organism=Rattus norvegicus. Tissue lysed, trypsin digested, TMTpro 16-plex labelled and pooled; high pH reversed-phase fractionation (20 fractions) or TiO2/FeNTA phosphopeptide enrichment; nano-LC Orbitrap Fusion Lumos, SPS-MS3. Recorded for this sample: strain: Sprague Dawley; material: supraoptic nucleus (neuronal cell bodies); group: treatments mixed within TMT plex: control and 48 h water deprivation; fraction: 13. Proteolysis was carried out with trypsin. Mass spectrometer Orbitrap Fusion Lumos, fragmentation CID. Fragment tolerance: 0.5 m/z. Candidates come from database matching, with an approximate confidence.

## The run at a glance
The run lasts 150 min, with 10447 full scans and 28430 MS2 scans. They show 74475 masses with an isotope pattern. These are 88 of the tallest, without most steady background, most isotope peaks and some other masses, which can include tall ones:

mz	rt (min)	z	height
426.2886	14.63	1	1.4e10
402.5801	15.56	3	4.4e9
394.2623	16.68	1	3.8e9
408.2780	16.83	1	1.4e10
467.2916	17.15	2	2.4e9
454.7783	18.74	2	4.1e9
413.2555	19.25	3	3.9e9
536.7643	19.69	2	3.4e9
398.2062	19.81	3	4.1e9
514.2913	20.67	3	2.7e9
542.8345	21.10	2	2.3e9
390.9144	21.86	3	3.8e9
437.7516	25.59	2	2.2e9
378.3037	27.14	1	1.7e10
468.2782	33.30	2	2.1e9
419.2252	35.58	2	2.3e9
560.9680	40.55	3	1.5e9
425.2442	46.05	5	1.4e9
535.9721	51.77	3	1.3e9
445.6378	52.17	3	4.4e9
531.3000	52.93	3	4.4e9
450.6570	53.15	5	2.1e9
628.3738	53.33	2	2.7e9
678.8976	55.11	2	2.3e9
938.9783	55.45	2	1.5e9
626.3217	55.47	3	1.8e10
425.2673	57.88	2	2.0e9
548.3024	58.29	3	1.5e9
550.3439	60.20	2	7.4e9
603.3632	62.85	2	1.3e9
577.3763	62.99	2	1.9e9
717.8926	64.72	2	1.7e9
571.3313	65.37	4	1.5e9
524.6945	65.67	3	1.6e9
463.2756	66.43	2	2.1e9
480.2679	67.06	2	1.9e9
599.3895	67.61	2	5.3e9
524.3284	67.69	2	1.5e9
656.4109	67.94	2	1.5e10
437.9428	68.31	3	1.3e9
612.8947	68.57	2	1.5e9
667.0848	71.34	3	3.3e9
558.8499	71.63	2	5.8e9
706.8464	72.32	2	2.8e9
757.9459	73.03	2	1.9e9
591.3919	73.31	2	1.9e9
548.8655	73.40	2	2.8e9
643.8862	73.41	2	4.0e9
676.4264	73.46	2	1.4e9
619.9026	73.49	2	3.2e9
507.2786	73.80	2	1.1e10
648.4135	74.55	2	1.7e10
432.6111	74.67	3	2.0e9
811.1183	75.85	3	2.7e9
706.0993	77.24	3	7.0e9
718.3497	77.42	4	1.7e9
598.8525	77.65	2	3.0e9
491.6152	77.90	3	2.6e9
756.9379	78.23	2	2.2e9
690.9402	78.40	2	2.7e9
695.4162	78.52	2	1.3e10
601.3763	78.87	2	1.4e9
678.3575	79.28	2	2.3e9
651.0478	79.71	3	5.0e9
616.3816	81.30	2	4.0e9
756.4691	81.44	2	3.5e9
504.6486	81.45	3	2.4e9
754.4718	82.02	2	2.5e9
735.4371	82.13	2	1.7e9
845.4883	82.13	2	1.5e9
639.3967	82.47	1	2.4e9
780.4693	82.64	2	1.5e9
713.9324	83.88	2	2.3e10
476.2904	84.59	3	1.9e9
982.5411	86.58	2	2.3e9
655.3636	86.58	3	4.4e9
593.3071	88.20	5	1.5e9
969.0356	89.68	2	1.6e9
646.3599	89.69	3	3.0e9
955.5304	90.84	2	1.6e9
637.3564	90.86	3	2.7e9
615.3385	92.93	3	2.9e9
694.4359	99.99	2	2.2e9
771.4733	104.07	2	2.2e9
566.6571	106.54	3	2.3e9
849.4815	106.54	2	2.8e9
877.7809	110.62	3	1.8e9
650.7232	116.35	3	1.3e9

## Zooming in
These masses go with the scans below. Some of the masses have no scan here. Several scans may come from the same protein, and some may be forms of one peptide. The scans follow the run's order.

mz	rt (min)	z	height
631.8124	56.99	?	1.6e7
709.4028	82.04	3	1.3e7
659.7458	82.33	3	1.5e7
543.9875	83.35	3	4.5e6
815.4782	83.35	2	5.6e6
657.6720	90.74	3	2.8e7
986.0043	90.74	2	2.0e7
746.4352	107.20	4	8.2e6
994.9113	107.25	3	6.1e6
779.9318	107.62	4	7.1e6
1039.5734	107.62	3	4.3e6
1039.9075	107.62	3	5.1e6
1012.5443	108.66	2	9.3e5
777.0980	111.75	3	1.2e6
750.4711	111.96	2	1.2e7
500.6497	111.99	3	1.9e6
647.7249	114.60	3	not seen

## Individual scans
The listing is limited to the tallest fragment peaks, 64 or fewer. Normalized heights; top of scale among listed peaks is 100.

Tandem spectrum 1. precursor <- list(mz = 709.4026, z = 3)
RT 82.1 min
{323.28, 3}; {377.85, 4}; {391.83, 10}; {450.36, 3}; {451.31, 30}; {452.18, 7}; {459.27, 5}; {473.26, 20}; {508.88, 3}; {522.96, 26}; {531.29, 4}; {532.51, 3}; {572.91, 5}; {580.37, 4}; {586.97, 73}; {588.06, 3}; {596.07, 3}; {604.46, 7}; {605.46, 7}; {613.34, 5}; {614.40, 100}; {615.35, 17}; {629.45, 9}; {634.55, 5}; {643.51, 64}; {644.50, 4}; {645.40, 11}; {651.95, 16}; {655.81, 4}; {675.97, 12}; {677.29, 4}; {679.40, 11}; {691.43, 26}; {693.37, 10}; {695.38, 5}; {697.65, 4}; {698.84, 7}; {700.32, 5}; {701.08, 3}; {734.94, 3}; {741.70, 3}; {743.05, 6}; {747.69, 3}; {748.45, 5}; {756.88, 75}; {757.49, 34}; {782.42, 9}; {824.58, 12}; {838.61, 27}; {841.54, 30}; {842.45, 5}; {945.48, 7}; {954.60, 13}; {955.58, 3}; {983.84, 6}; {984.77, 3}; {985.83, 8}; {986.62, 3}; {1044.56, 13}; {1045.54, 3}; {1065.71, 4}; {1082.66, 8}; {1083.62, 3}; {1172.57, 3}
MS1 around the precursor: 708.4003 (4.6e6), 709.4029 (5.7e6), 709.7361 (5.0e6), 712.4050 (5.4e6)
Possible identities: {"(+304.21)-PQDHYVQLQVYK(+304.21)": "near certain"}
Protein: Cell surface glycoprotein MUC18 (Mcam, Q9EPF2)
Marked peaks:
{323.28, 3} none; {377.85, 4} none; {391.83, 10} b4++; {450.36, 3} none; {451.31, 30} y1; {452.18, 7} y1 isotope; {459.27, 5} none; {473.26, 20} b5++; {508.88, 3} none; {522.96, 26} b6++; {531.29, 4} none; {532.51, 3} none; {572.91, 5} none; {580.37, 4} none; {586.97, 73} b7++; {588.06, 3} none; {596.07, 3} none; {604.46, 7} none; {605.46, 7} none; {613.34, 5} none; {614.40, 100} y2; {615.35, 17} y2 isotope; {629.45, 9} none; {634.55, 5} none; {643.51, 64} b8++; {644.50, 4} none; {645.40, 11} b3; {651.95, 16} none; {655.81, 4} none; {675.97, 12} none; {677.29, 4} none; {679.40, 11} none; {691.43, 26} none; {693.37, 10} none; {695.38, 5} none; {697.65, 4} none; {698.84, 7} none; {700.32, 5} none; {701.08, 3} none; {734.94, 3} none; {741.70, 3} none; {743.05, 6} none; {747.69, 3} none; {748.45, 5} none; {756.88, 75} b10++; {757.49, 34} none; {782.42, 9} b4; {824.58, 12} y4-NH3; {838.61, 27} b11++; {841.54, 30} y4; {842.45, 5} y4 isotope; {945.48, 7} b5; {954.60, 13} y5; {955.58, 3} y5 isotope; {983.84, 6} none; {984.77, 3} none; {985.83, 8} none; {986.62, 3} none; {1044.56, 13} b6; {1045.54, 3} b6 isotope; {1065.71, 4} none; {1082.66, 8} y6; {1083.62, 3} y6 isotope; {1172.57, 3} b7

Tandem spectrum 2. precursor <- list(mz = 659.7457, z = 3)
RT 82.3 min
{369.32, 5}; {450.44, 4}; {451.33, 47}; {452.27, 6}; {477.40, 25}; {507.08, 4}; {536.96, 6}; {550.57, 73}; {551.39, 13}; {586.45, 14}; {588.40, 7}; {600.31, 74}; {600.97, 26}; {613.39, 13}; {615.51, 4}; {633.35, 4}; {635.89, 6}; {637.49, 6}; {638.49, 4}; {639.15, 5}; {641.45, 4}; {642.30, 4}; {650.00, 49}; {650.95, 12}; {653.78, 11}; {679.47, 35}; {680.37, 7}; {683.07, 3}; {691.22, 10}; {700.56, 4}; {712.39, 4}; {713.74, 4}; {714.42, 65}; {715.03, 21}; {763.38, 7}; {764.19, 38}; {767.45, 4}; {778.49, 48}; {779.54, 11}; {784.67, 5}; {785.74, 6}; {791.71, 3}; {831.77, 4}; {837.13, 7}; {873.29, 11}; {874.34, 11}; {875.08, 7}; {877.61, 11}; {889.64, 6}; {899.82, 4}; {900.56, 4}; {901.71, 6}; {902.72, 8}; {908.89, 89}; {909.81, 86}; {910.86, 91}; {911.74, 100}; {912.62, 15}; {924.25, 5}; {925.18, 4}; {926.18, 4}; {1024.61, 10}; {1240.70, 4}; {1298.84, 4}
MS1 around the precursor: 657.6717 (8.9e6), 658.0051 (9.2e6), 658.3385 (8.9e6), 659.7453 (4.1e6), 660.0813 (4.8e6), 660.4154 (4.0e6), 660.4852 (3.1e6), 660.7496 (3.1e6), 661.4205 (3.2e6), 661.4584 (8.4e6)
Possible identities: {"(+304.21)-K(+304.21)SEFVVEVK(+304.21)": "near certain"}
Protein: Cell surface glycoprotein MUC18 (Mcam, Q9EPF2)
Marked peaks:
{369.32, 5} b1++; {450.44, 4} none; {451.33, 47} y1; {452.27, 6} y1 isotope; {477.40, 25} b3++; {507.08, 4} none; {536.96, 6} none; {550.57, 73} y2; {551.39, 13} y2 isotope; {586.45, 14} none; {588.40, 7} none; {600.31, 74} b5++; {600.97, 26} none; {613.39, 13} none; {615.51, 4} none; {633.35, 4} none; {635.89, 6} none; {637.49, 6} none; {638.49, 4} none; {639.15, 5} none; {641.45, 4} none; {642.30, 4} none; {650.00, 49} b6++; {650.95, 12} none; {653.78, 11} precursor-H2O+++; {679.47, 35} y3; {680.37, 7} y3 isotope; {683.07, 3} none; {691.22, 10} none; {700.56, 4} none; {712.39, 4} none; {713.74, 4} none; {714.42, 65} b7++; {715.03, 21} none; {763.38, 7} none; {764.19, 38} b8++; {767.45, 4} none; {778.49, 48} y4; {779.54, 11} y4 isotope; {784.67, 5} none; {785.74, 6} none; {791.71, 3} none; {831.77, 4} none; {837.13, 7} none; {873.29, 11} none; {874.34, 11} none; {875.08, 7} none; {877.61, 11} y5; {889.64, 6} none; {899.82, 4} none; {900.56, 4} none; {901.71, 6} none; {902.72, 8} none; {908.89, 89} none; {909.81, 86} none; {910.86, 91} none; {911.74, 100} none; {912.62, 15} none; {924.25, 5} none; {925.18, 4} none; {926.18, 4} none; {1024.61, 10} y6; {1240.70, 4} y8; {1298.84, 4} b6

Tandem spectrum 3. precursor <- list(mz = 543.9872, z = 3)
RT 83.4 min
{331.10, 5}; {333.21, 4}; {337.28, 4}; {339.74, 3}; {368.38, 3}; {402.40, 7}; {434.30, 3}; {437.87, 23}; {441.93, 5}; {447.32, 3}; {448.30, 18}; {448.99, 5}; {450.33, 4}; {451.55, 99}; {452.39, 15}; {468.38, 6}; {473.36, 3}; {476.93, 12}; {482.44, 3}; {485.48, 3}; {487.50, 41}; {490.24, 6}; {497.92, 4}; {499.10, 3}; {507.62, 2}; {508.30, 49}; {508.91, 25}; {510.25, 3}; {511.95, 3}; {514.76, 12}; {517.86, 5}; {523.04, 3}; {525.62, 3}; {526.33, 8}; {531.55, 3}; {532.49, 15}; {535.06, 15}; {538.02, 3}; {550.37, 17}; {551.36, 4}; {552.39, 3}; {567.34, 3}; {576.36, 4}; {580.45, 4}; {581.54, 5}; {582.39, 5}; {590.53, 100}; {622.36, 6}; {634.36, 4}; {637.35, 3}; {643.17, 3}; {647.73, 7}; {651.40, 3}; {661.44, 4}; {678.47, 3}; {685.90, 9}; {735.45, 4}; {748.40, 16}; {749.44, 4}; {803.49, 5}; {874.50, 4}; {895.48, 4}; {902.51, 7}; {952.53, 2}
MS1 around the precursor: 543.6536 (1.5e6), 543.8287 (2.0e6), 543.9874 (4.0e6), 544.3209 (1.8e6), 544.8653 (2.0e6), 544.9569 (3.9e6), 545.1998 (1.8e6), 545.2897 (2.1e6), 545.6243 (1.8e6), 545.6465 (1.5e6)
Possible identities: {"(+304.21)-SEINFGQVK(+304.21)": "near certain"}
Protein: Mitogen-activated protein kinase kinase kinase kinase 3 (Map4k3, Q924I2)
Marked peaks:
{331.10, 5} none; {333.21, 4} none; {337.28, 4} none; {339.74, 3} none; {368.38, 3} none; {402.40, 7} none; {434.30, 3} none; {437.87, 23} none; {441.93, 5} none; {447.32, 3} none; {448.30, 18} b5++; {448.99, 5} none; {450.33, 4} none; {451.55, 99} y1; {452.39, 15} y1 isotope; {468.38, 6} none; {473.36, 3} none; {476.93, 12} b6++; {482.44, 3} none; {485.48, 3} none; {487.50, 41} none; {490.24, 6} none; {497.92, 4} none; {499.10, 3} none; {507.62, 2} none; {508.30, 49} none; {508.91, 25} none; {510.25, 3} none; {511.95, 3} none; {514.76, 12} none; {517.86, 5} none; {523.04, 3} none; {525.62, 3} none; {526.33, 8} none; {531.55, 3} none; {532.49, 15} none; {535.06, 15} none; {538.02, 3} none; {550.37, 17} y2; {551.36, 4} y2 isotope; {552.39, 3} none; {567.34, 3} none; {576.36, 4} none; {580.45, 4} none; {581.54, 5} none; {582.39, 5} none; {590.53, 100} b8++; {622.36, 6} none; {634.36, 4} b3; {637.35, 3} none; {643.17, 3} none; {647.73, 7} none; {651.40, 3} none; {661.44, 4} none; {678.47, 3} y3; {685.90, 9} none; {735.45, 4} y4; {748.40, 16} b4; {749.44, 4} b4 isotope; {803.49, 5} none; {874.50, 4} none; {895.48, 4} b5; {902.51, 7} none; {952.53, 2} b6

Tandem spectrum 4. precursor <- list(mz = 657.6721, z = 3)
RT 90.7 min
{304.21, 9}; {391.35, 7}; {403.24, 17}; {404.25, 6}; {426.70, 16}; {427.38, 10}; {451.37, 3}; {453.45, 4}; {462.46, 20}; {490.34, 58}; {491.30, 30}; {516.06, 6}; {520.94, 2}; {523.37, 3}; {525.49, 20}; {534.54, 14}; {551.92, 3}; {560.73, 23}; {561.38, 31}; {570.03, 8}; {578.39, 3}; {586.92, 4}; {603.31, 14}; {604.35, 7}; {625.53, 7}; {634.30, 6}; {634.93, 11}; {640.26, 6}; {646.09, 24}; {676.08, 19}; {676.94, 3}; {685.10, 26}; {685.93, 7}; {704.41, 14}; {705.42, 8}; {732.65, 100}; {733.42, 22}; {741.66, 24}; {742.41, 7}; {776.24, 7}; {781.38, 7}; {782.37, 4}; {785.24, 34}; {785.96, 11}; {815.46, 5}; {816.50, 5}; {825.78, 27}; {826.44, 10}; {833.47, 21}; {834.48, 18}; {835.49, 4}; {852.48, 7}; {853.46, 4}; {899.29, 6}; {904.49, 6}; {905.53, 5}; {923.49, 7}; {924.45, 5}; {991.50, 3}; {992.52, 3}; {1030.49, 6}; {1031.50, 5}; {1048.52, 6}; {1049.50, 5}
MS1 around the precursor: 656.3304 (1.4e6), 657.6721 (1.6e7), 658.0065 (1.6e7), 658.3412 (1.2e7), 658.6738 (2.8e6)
Possible identities: {"(+304.21)-AFEEAAGSAETLSVER": "near certain"}
Protein: 1-phosphatidylinositol 4,5-bisphosphate phosphodiesterase delta-1 (Plcd1, P10688)
Marked peaks:
{304.21, 9} y2; {391.35, 7} none; {403.24, 17} y3; {404.25, 6} y3 isotope; {426.70, 16} b5++; {427.38, 10} none; {451.37, 3} none; {453.45, 4} none; {462.46, 20} b6++; {490.34, 58} y4; {491.30, 30} none; {516.06, 6} none; {520.94, 2} none; {523.37, 3} b2; {525.49, 20} none; {534.54, 14} b8++; {551.92, 3} none; {560.73, 23} y11++ or b9-H2O++; {561.38, 31} none; {570.03, 8} b9++; {578.39, 3} none; {586.92, 4} none; {603.31, 14} y5; {604.35, 7} y5 isotope; {625.53, 7} none; {634.30, 6} none; {634.93, 11} none; {640.26, 6} none; {646.09, 24} none; {676.08, 19} b11-H2O++; {676.94, 3} none; {685.10, 26} b11++; {685.93, 7} none; {704.41, 14} y6; {705.42, 8} y6 isotope; {732.65, 100} b12-H2O++; {733.42, 22} none; {741.66, 24} b12++; {742.41, 7} none; {776.24, 7} none; {781.38, 7} b4; {782.37, 4} b4 isotope; {785.24, 34} b13++; {785.96, 11} none; {815.46, 5} y7-H2O; {816.50, 5} none; {825.78, 27} none; {826.44, 10} none; {833.47, 21} y7; {834.48, 18} none; {835.49, 4} none; {852.48, 7} b5; {853.46, 4} b5 isotope; {899.29, 6} none; {904.49, 6} y8; {905.53, 5} none; {923.49, 7} b6; {924.45, 5} b6 isotope; {991.50, 3} y9; {992.52, 3} none; {1030.49, 6} y10-H2O; {1031.50, 5} none; {1048.52, 6} y10; {1049.50, 5} none

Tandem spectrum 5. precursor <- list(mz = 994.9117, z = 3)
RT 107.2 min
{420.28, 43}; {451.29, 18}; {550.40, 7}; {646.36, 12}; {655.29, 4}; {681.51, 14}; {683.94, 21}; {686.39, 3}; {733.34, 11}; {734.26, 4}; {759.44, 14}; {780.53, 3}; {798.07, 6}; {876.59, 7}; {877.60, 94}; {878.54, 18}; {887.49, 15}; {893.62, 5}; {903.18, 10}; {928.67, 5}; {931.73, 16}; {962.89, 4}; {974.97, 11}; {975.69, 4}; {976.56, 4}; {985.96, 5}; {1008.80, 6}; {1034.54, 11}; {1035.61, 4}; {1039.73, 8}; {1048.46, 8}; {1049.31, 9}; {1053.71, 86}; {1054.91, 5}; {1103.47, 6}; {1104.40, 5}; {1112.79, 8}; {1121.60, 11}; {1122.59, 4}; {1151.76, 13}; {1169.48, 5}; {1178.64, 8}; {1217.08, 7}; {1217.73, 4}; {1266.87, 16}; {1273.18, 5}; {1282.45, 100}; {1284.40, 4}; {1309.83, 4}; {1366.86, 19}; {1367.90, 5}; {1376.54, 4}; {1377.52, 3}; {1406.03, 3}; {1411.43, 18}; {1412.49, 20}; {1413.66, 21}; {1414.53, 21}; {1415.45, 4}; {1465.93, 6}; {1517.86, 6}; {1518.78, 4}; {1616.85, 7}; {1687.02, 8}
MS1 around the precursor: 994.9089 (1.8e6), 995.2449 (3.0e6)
Possible identities: {"(+304.21)-DPEIQFSGPLEVGK(+304.21)PVMVK(+304.21)": "near certain"}
Protein: Vascular cell adhesion protein 1 (Vcam1, P29534)
Marked peaks:
{420.28, 43} b1; {451.29, 18} y1; {550.40, 7} y2; {646.36, 12} b3; {655.29, 4} none; {681.51, 14} y3; {683.94, 21} y7++; {686.39, 3} none; {733.34, 11} none; {734.26, 4} none; {759.44, 14} b4 or b11++; {780.53, 3} y4; {798.07, 6} y9++; {876.59, 7} none; {877.60, 94} y5; {878.54, 18} y5 isotope; {887.49, 15} b5; {893.62, 5} none; {903.18, 10} y11++; {928.67, 5} none; {931.73, 16} y12++; {962.89, 4} none; {974.97, 11} y13++; {975.69, 4} none; {976.56, 4} none; {985.96, 5} none; {1008.80, 6} none; {1034.54, 11} b6; {1035.61, 4} b6 isotope; {1039.73, 8} y14-H2O++; {1048.46, 8} y14++; {1049.31, 9} none; {1053.71, 86} b14++; {1054.91, 5} none; {1103.47, 6} none; {1104.40, 5} none; {1112.79, 8} y15++; {1121.60, 11} b7; {1122.59, 4} b7 isotope; {1151.76, 13} b16++; {1169.48, 5} y16++; {1178.64, 8} b8; {1217.08, 7} none; {1217.73, 4} none; {1266.87, 16} b18++; {1273.18, 5} none; {1282.45, 100} y18++; {1284.40, 4} none; {1309.83, 4} y6; {1366.86, 19} y7; {1367.90, 5} y7 isotope; {1376.54, 4} none; {1377.52, 3} none; {1406.03, 3} none; {1411.43, 18} none; {1412.49, 20} none; {1413.66, 21} none; {1414.53, 21} none; {1415.45, 4} none; {1465.93, 6} y8; {1517.86, 6} b11; {1518.78, 4} b11 isotope; {1616.85, 7} b12; {1687.02, 8} none

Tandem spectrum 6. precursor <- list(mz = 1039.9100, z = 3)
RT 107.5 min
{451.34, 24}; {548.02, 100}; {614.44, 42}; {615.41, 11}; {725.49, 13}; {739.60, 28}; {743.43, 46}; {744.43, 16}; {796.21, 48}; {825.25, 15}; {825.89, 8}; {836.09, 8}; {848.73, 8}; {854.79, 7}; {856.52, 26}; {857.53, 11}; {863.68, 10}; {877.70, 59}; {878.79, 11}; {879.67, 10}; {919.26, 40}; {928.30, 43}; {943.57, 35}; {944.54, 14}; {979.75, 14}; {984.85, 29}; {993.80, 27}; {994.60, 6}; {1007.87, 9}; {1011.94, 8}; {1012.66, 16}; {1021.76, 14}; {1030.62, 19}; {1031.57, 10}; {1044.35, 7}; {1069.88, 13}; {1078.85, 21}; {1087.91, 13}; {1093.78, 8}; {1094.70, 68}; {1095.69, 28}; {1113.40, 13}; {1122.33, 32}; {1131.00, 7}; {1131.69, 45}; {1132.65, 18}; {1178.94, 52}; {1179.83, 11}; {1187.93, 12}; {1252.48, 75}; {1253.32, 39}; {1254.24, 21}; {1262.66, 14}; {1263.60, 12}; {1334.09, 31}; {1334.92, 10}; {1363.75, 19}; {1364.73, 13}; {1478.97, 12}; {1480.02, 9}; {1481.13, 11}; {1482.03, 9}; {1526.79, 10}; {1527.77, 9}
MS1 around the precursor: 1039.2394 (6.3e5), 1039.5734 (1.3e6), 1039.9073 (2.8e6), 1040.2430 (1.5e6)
Possible identities: {"(+304.21)-K(+304.21)EIDPGTQLYTMTSSLEYK(+304.21) isolated at M+1": "near certain"}
Protein: CD166 antigen (Alcam, O35112)
Marked peaks:
{451.34, 24} y1; {548.02, 100} b4++; {614.44, 42} y2; {615.41, 11} y2 isotope; {725.49, 13} none; {739.60, 28} b8++; {743.43, 46} y3; {744.43, 16} y3 isotope; {796.21, 48} b9++; {825.25, 15} none; {825.89, 8} none; {836.09, 8} none; {848.73, 8} none; {854.79, 7} none; {856.52, 26} y4; {857.53, 11} y4 isotope; {863.68, 10} none; {877.70, 59} b10++; {878.79, 11} none; {879.67, 10} none; {919.26, 40} b11-H2O++; {928.30, 43} b11++; {943.57, 35} y5; {944.54, 14} y5 isotope; {979.75, 14} b3; {984.85, 29} none; {993.80, 27} b12++; {994.60, 6} none; {1007.87, 9} none; {1011.94, 8} y15++; {1012.66, 16} none; {1021.76, 14} none; {1030.62, 19} y6; {1031.57, 10} y6 isotope; {1044.35, 7} b13++; {1069.88, 13} y16++; {1078.85, 21} b14-H2O++; {1087.91, 13} b14++; {1093.78, 8} none; {1094.70, 68} b4; {1095.69, 28} b4 isotope; {1113.40, 13} none; {1122.33, 32} b15-H2O++; {1131.00, 7} b15++; {1131.69, 45} y7; {1132.65, 18} y7 isotope; {1178.94, 52} none; {1179.83, 11} none; {1187.93, 12} b16++; {1252.48, 75} b17++; {1253.32, 39} none; {1254.24, 21} none; {1262.66, 14} y8; {1263.60, 12} y8 isotope; {1334.09, 31} b18++; {1334.92, 10} none; {1363.75, 19} y9; {1364.73, 13} y9 isotope; {1478.97, 12} none; {1480.02, 9} none; {1481.13, 11} none; {1482.03, 9} none; {1526.79, 10} y10; {1527.77, 9} y10 isotope

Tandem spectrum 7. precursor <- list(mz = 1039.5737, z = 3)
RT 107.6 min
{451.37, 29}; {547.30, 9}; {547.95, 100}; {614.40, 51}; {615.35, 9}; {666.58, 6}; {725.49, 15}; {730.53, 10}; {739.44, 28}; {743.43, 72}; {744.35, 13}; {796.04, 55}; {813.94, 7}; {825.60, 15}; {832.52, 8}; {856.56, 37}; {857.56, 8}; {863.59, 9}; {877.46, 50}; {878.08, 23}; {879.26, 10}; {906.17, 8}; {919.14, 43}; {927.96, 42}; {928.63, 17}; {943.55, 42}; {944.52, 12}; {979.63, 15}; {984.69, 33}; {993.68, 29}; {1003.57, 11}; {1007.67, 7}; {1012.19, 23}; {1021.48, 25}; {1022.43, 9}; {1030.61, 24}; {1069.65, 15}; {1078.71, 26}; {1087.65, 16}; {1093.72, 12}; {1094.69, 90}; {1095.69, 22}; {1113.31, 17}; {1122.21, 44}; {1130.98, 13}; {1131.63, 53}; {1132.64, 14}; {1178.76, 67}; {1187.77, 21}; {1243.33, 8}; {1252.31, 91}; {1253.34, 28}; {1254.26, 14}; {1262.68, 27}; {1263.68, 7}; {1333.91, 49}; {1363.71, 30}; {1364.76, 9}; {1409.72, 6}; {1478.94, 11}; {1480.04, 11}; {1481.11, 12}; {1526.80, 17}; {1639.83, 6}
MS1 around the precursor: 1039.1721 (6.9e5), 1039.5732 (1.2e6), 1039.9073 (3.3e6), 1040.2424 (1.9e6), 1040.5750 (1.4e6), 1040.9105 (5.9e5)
Possible identities: {"(+304.21)-K(+304.21)EIDPGTQLYTMTSSLEYK(+304.21)": "near certain"}
Protein: CD166 antigen (Alcam, O35112)
Marked peaks:
{451.37, 29} y1; {547.30, 9} none; {547.95, 100} b4++; {614.40, 51} y2; {615.35, 9} y2 isotope; {666.58, 6} none; {725.49, 15} y3-H2O; {730.53, 10} none; {739.44, 28} b8++; {743.43, 72} y3; {744.35, 13} y3 isotope; {796.04, 55} b9++; {813.94, 7} none; {825.60, 15} none; {832.52, 8} none; {856.56, 37} y4; {857.56, 8} y4 isotope; {863.59, 9} none; {877.46, 50} b10++; {878.08, 23} none; {879.26, 10} none; {906.17, 8} none; {919.14, 43} b11-H2O++; {927.96, 42} b11++; {928.63, 17} none; {943.55, 42} y5; {944.52, 12} y5 isotope; {979.63, 15} b3; {984.69, 33} b12-H2O++; {993.68, 29} b12++; {1003.57, 11} none; {1007.67, 7} none; {1012.19, 23} y15++; {1021.48, 25} none; {1022.43, 9} none; {1030.61, 24} y6; {1069.65, 15} y16++; {1078.71, 26} b14-H2O++; {1087.65, 16} b14++; {1093.72, 12} none; {1094.69, 90} b4; {1095.69, 22} b4 isotope; {1113.31, 17} none; {1122.21, 44} b15-H2O++; {1130.98, 13} b15++; {1131.63, 53} y7; {1132.64, 14} y7 isotope; {1178.76, 67} b16-H2O++; {1187.77, 21} b16++; {1243.33, 8} b17-H2O++; {1252.31, 91} b17++; {1253.34, 28} none; {1254.26, 14} none; {1262.68, 27} y8; {1263.68, 7} y8 isotope; {1333.91, 49} b18++; {1363.71, 30} y9; {1364.76, 9} y9 isotope; {1409.72, 6} none; {1478.94, 11} none; {1480.04, 11} none; {1481.11, 12} none; {1526.80, 17} y10; {1639.83, 6} y11

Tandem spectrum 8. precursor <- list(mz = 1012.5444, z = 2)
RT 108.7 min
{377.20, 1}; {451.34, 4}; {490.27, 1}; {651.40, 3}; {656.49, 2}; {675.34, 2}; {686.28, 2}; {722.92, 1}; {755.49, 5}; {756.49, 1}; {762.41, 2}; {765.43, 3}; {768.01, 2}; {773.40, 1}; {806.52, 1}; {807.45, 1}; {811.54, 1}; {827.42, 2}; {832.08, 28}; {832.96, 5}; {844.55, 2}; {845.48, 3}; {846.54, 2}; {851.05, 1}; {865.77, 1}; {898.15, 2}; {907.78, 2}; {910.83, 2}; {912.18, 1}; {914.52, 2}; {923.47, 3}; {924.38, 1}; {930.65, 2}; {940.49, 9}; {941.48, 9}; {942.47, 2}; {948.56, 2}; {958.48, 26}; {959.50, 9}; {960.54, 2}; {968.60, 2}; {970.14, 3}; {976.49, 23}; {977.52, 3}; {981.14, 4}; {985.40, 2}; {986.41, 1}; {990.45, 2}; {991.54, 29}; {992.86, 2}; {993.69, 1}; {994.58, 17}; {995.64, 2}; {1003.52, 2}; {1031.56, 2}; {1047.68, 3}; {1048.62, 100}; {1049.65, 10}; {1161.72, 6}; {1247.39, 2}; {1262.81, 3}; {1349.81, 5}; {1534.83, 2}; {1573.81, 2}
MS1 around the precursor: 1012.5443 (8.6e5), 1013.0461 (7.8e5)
Possible identities: {"NDFIGQSTIPWNSLK(+304.21)": "near certain"}
Protein: 1-phosphatidylinositol 4,5-bisphosphate phosphodiesterase delta-1 (Plcd1, P10688)
Marked peaks:
{377.20, 1} none; {451.34, 4} y1; {490.27, 1} none; {651.40, 3} y3; {656.49, 2} none; {675.34, 2} none; {686.28, 2} none; {722.92, 1} none; {755.49, 5} none; {756.49, 1} none; {762.41, 2} b7; {765.43, 3} y4; {768.01, 2} none; {773.40, 1} none; {806.52, 1} none; {807.45, 1} none; {811.54, 1} none; {827.42, 2} none; {832.08, 28} none; {832.96, 5} none; {844.55, 2} none; {845.48, 3} b8-H2O; {846.54, 2} b8-H2O isotope; {851.05, 1} none; {865.77, 1} none; {898.15, 2} none; {907.78, 2} none; {910.83, 2} none; {912.18, 1} none; {914.52, 2} none; {923.47, 3} none; {924.38, 1} none; {930.65, 2} none; {940.49, 9} none; {941.48, 9} none; {942.47, 2} none; {948.56, 2} none; {958.48, 26} b9-H2O; {959.50, 9} none; {960.54, 2} none; {968.60, 2} none; {970.14, 3} none; {976.49, 23} b9; {977.52, 3} b9 isotope; {981.14, 4} none; {985.40, 2} none; {986.41, 1} none; {990.45, 2} none; {991.54, 29} none; {992.86, 2} none; {993.69, 1} none; {994.58, 17} none; {995.64, 2} none; {1003.52, 2} precursor-H2O++; {1031.56, 2} none; {1047.68, 3} none; {1048.62, 100} y6; {1049.65, 10} y6 isotope; {1161.72, 6} y7; {1247.39, 2} none; {1262.81, 3} y8; {1349.81, 5} y9; {1534.83, 2} y11; {1573.81, 2} b14

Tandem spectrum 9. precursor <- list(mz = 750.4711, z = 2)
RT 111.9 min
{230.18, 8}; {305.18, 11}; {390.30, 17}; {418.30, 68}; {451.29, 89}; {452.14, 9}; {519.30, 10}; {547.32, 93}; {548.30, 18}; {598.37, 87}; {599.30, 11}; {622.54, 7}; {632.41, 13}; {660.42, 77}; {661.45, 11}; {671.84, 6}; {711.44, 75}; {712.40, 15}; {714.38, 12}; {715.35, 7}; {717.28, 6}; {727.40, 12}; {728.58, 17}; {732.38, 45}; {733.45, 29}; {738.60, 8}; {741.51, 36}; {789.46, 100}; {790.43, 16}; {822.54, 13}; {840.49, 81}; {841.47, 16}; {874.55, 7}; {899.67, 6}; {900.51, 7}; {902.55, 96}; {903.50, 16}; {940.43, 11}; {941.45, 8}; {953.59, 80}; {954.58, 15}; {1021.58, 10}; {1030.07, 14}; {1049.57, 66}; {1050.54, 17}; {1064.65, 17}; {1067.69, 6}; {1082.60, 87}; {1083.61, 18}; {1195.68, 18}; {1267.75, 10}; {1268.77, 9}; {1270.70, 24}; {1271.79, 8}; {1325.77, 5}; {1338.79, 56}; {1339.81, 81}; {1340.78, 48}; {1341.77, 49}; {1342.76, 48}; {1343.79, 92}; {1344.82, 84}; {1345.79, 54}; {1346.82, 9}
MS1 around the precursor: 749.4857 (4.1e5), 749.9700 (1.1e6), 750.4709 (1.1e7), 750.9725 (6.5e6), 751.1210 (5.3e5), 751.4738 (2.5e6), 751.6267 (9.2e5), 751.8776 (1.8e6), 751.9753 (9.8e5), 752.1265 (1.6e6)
Possible identities: {"(+304.21)-LEIELFK(+304.21)": "near certain"}
Protein: Vascular cell adhesion protein 1 (Vcam1, P29534)
Marked peaks:
{230.18, 8} none; {305.18, 11} none; {390.30, 17} a1; {418.30, 68} b1; {451.29, 89} y1; {452.14, 9} y1 isotope; {519.30, 10} a2; {547.32, 93} b2; {548.30, 18} b2 isotope; {598.37, 87} y2; {599.30, 11} y2 isotope; {622.54, 7} none; {632.41, 13} a3; {660.42, 77} b3; {661.45, 11} b3 isotope; {671.84, 6} none; {711.44, 75} y3; {712.40, 15} y3 isotope; {714.38, 12} none; {715.35, 7} none; {717.28, 6} none; {727.40, 12} none; {728.58, 17} none; {732.38, 45} none; {733.45, 29} none; {738.60, 8} none; {741.51, 36} precursor-H2O++; {789.46, 100} b4; {790.43, 16} b4 isotope; {822.54, 13} y4-H2O; {840.49, 81} y4; {841.47, 16} y4 isotope; {874.55, 7} a5; {899.67, 6} none; {900.51, 7} none; {902.55, 96} b5; {903.50, 16} b5 isotope; {940.43, 11} none; {941.45, 8} none; {953.59, 80} y5; {954.58, 15} y5 isotope; {1021.58, 10} a6; {1030.07, 14} none; {1049.57, 66} b6; {1050.54, 17} b6 isotope; {1064.65, 17} y6-H2O; {1067.69, 6} none; {1082.60, 87} y6; {1083.61, 18} y6 isotope; {1195.68, 18} none; {1267.75, 10} none; {1268.77, 9} none; {1270.70, 24} none; {1271.79, 8} none; {1325.77, 5} none; {1338.79, 56} none; {1339.81, 81} none; {1340.78, 48} none; {1341.77, 49} none; {1342.76, 48} none; {1343.79, 92} none; {1344.82, 84} none; {1345.79, 54} none; {1346.82, 9} none

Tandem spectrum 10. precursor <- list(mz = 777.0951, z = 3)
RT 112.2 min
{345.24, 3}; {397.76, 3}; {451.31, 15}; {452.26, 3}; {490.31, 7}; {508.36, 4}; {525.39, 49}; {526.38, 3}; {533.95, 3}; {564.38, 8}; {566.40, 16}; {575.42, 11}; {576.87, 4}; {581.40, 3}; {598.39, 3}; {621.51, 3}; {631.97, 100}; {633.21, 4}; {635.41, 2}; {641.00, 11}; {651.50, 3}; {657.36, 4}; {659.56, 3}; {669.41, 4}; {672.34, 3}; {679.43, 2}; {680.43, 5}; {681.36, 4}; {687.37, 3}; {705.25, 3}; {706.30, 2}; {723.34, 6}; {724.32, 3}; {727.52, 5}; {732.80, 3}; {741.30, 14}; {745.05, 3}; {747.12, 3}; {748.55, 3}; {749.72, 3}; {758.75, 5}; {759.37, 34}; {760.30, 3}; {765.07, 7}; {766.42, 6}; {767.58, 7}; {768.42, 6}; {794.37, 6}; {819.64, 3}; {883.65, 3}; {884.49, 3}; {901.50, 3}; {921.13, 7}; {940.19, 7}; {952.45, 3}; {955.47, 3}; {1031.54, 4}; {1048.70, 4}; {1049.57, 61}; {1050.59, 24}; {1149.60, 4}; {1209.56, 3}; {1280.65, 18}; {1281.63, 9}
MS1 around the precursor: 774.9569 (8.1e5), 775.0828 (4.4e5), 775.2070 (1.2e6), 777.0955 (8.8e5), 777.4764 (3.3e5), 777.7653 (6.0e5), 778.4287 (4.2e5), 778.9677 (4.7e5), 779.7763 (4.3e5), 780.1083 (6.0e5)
Possible identities: {"(+304.21)-NDFIGQSTIPWN(+0.98)SLK(+304.21)": "near certain"}
Protein: 1-phosphatidylinositol 4,5-bisphosphate phosphodiesterase delta-1 (Plcd1, P10688)
Marked peaks:
{345.24, 3} none; {397.76, 3} none; {451.31, 15} y1; {452.26, 3} y1 isotope; {490.31, 7} none; {508.36, 4} none; {525.39, 49} none; {526.38, 3} none; {533.95, 3} none; {564.38, 8} y2; {566.40, 16} none; {575.42, 11} b8-H2O++; {576.87, 4} none; {581.40, 3} none; {598.39, 3} none; {621.51, 3} none; {631.97, 100} b9-H2O++; {633.21, 4} none; {635.41, 2} none; {641.00, 11} b9++; {651.50, 3} y3; {657.36, 4} none; {659.56, 3} none; {669.41, 4} none; {672.34, 3} none; {679.43, 2} none; {680.43, 5} none; {681.36, 4} none; {687.37, 3} none; {705.25, 3} none; {706.30, 2} none; {723.34, 6} none; {724.32, 3} none; {727.52, 5} none; {732.80, 3} none; {741.30, 14} none; {745.05, 3} none; {747.12, 3} none; {748.55, 3} none; {749.72, 3} none; {758.75, 5} none; {759.37, 34} y11-H2O++; {760.30, 3} none; {765.07, 7} none; {766.42, 6} y4; {767.58, 7} none; {768.42, 6} none; {794.37, 6} b4; {819.64, 3} none; {883.65, 3} none; {884.49, 3} none; {901.50, 3} none; {921.13, 7} none; {940.19, 7} none; {952.45, 3} y5; {955.47, 3} none; {1031.54, 4} y6-H2O; {1048.70, 4} none; {1049.57, 61} y6; {1050.59, 24} y6 isotope; {1149.60, 4} b8-H2O; {1209.56, 3} none; {1280.65, 18} b9; {1281.63, 9} b9 isotope

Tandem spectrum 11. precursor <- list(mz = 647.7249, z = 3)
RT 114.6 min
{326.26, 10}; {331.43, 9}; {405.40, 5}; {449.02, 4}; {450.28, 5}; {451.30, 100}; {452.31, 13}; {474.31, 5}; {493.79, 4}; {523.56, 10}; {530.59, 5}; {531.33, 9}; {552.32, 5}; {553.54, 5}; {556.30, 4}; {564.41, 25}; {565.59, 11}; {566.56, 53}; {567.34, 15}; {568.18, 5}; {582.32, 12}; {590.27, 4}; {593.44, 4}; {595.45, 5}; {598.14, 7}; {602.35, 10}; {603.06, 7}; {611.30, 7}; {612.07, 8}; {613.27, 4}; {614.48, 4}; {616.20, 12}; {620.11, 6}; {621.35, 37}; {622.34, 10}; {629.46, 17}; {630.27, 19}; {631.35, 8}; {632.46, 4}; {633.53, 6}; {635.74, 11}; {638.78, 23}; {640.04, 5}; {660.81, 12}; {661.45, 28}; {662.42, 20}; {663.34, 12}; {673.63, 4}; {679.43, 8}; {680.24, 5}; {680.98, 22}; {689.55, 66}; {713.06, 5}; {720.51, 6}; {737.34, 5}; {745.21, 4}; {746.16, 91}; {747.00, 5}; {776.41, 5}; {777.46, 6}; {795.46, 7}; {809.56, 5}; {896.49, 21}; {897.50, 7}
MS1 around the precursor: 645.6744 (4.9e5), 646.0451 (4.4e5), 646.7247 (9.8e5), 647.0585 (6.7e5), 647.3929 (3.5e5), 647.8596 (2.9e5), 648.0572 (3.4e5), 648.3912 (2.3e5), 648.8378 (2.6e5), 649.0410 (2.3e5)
Possible identities: {"(+304.21)-TFLETPLDVGIK(+304.21)": "near certain"}
Protein: Rap guanine nucleotide exchange factor 6 (Rapgef6, A0A8I6ADK8)
Marked peaks:
{326.26, 10} none; {331.43, 9} none; {405.40, 5} none; {449.02, 4} none; {450.28, 5} none; {451.30, 100} y1; {452.31, 13} y1 isotope; {474.31, 5} none; {493.79, 4} none; {523.56, 10} y7++; {530.59, 5} none; {531.33, 9} none; {552.32, 5} none; {553.54, 5} none; {556.30, 4} none; {564.41, 25} y2; {565.59, 11} y2 isotope; {566.56, 53} none; {567.34, 15} none; {568.18, 5} none; {582.32, 12} none; {590.27, 4} none; {593.44, 4} none; {595.45, 5} none; {598.14, 7} none; {602.35, 10} b8-H2O++; {603.06, 7} none; {611.30, 7} none; {612.07, 8} none; {613.27, 4} none; {614.48, 4} none; {616.20, 12} none; {620.11, 6} none; {621.35, 37} y3; {622.34, 10} y3 isotope; {629.46, 17} y9-H2O++; {630.27, 19} none; {631.35, 8} none; {632.46, 4} none; {633.53, 6} none; {635.74, 11} none; {638.78, 23} y9++; {640.04, 5} none; {660.81, 12} b9++; {661.45, 28} none; {662.42, 20} none; {663.34, 12} none; {673.63, 4} none; {679.43, 8} none; {680.24, 5} none; {680.98, 22} none; {689.55, 66} b10++; {713.06, 5} none; {720.51, 6} y4; {737.34, 5} none; {745.21, 4} none; {746.16, 91} b11++; {747.00, 5} none; {776.41, 5} none; {777.46, 6} b4-H2O; {795.46, 7} b4; {809.56, 5} none; {896.49, 21} b5; {897.50, 7} b5 isotope

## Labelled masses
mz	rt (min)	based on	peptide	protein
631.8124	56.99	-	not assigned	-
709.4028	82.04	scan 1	(+304.21)-PQDHYVQLQVYK(+304.21)	Mcam
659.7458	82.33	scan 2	(+304.21)-K(+304.21)SEFVVEVK(+304.21)	Mcam
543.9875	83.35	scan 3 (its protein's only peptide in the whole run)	(+304.21)-SEINFGQVK(+304.21)	Map4k3 (rests on one peptide)
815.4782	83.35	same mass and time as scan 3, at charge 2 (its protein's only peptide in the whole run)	(+304.21)-SEINFGQVK(+304.21)	Map4k3 (rests on one peptide)
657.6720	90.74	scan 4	(+304.21)-AFEEAAGSAETLSVER	Plcd1
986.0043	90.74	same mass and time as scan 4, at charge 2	(+304.21)-AFEEAAGSAETLSVER	Plcd1
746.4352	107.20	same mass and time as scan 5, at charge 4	(+304.21)-DPEIQFSGPLEVGK(+304.21)PVMVK(+304.21)	Vcam1
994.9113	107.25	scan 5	(+304.21)-DPEIQFSGPLEVGK(+304.21)PVMVK(+304.21)	Vcam1
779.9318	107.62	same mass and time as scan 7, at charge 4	(+304.21)-K(+304.21)EIDPGTQLYTMTSSLEYK(+304.21)	Alcam
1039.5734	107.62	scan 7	(+304.21)-K(+304.21)EIDPGTQLYTMTSSLEYK(+304.21)	Alcam
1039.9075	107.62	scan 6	(+304.21)-K(+304.21)EIDPGTQLYTMTSSLEYK(+304.21) isolated at M+1	Alcam
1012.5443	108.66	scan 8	NDFIGQSTIPWNSLK(+304.21)	Plcd1
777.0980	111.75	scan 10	(+304.21)-NDFIGQSTIPWN(+0.98)SLK(+304.21)	Plcd1
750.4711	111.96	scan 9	(+304.21)-LEIELFK(+304.21)	Vcam1
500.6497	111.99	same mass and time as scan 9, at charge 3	(+304.21)-LEIELFK(+304.21)	Vcam1
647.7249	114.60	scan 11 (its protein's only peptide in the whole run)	(+304.21)-TFLETPLDVGIK(+304.21)	Rapgef6 (rests on one peptide)

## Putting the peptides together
- Scans 1 and 2: 2 peptides of Cell surface glycoprotein MUC18 (Mcam, Q9EPF2). These scans cover residues 125-136 and 607-615 of its 648 residues.
- Scans 4, 8 and 10: 2 peptides of 1-phosphatidylinositol 4,5-bisphosphate phosphodiesterase delta-1 (Plcd1, P10688). These scans cover residues 217-232 and 713-727 of its 756 residues.
- Scans 5 and 9: 2 peptides of Vascular cell adhesion protein 1 (Vcam1, P29534). These scans cover residues 118-136 and 148-154 of its 739 residues.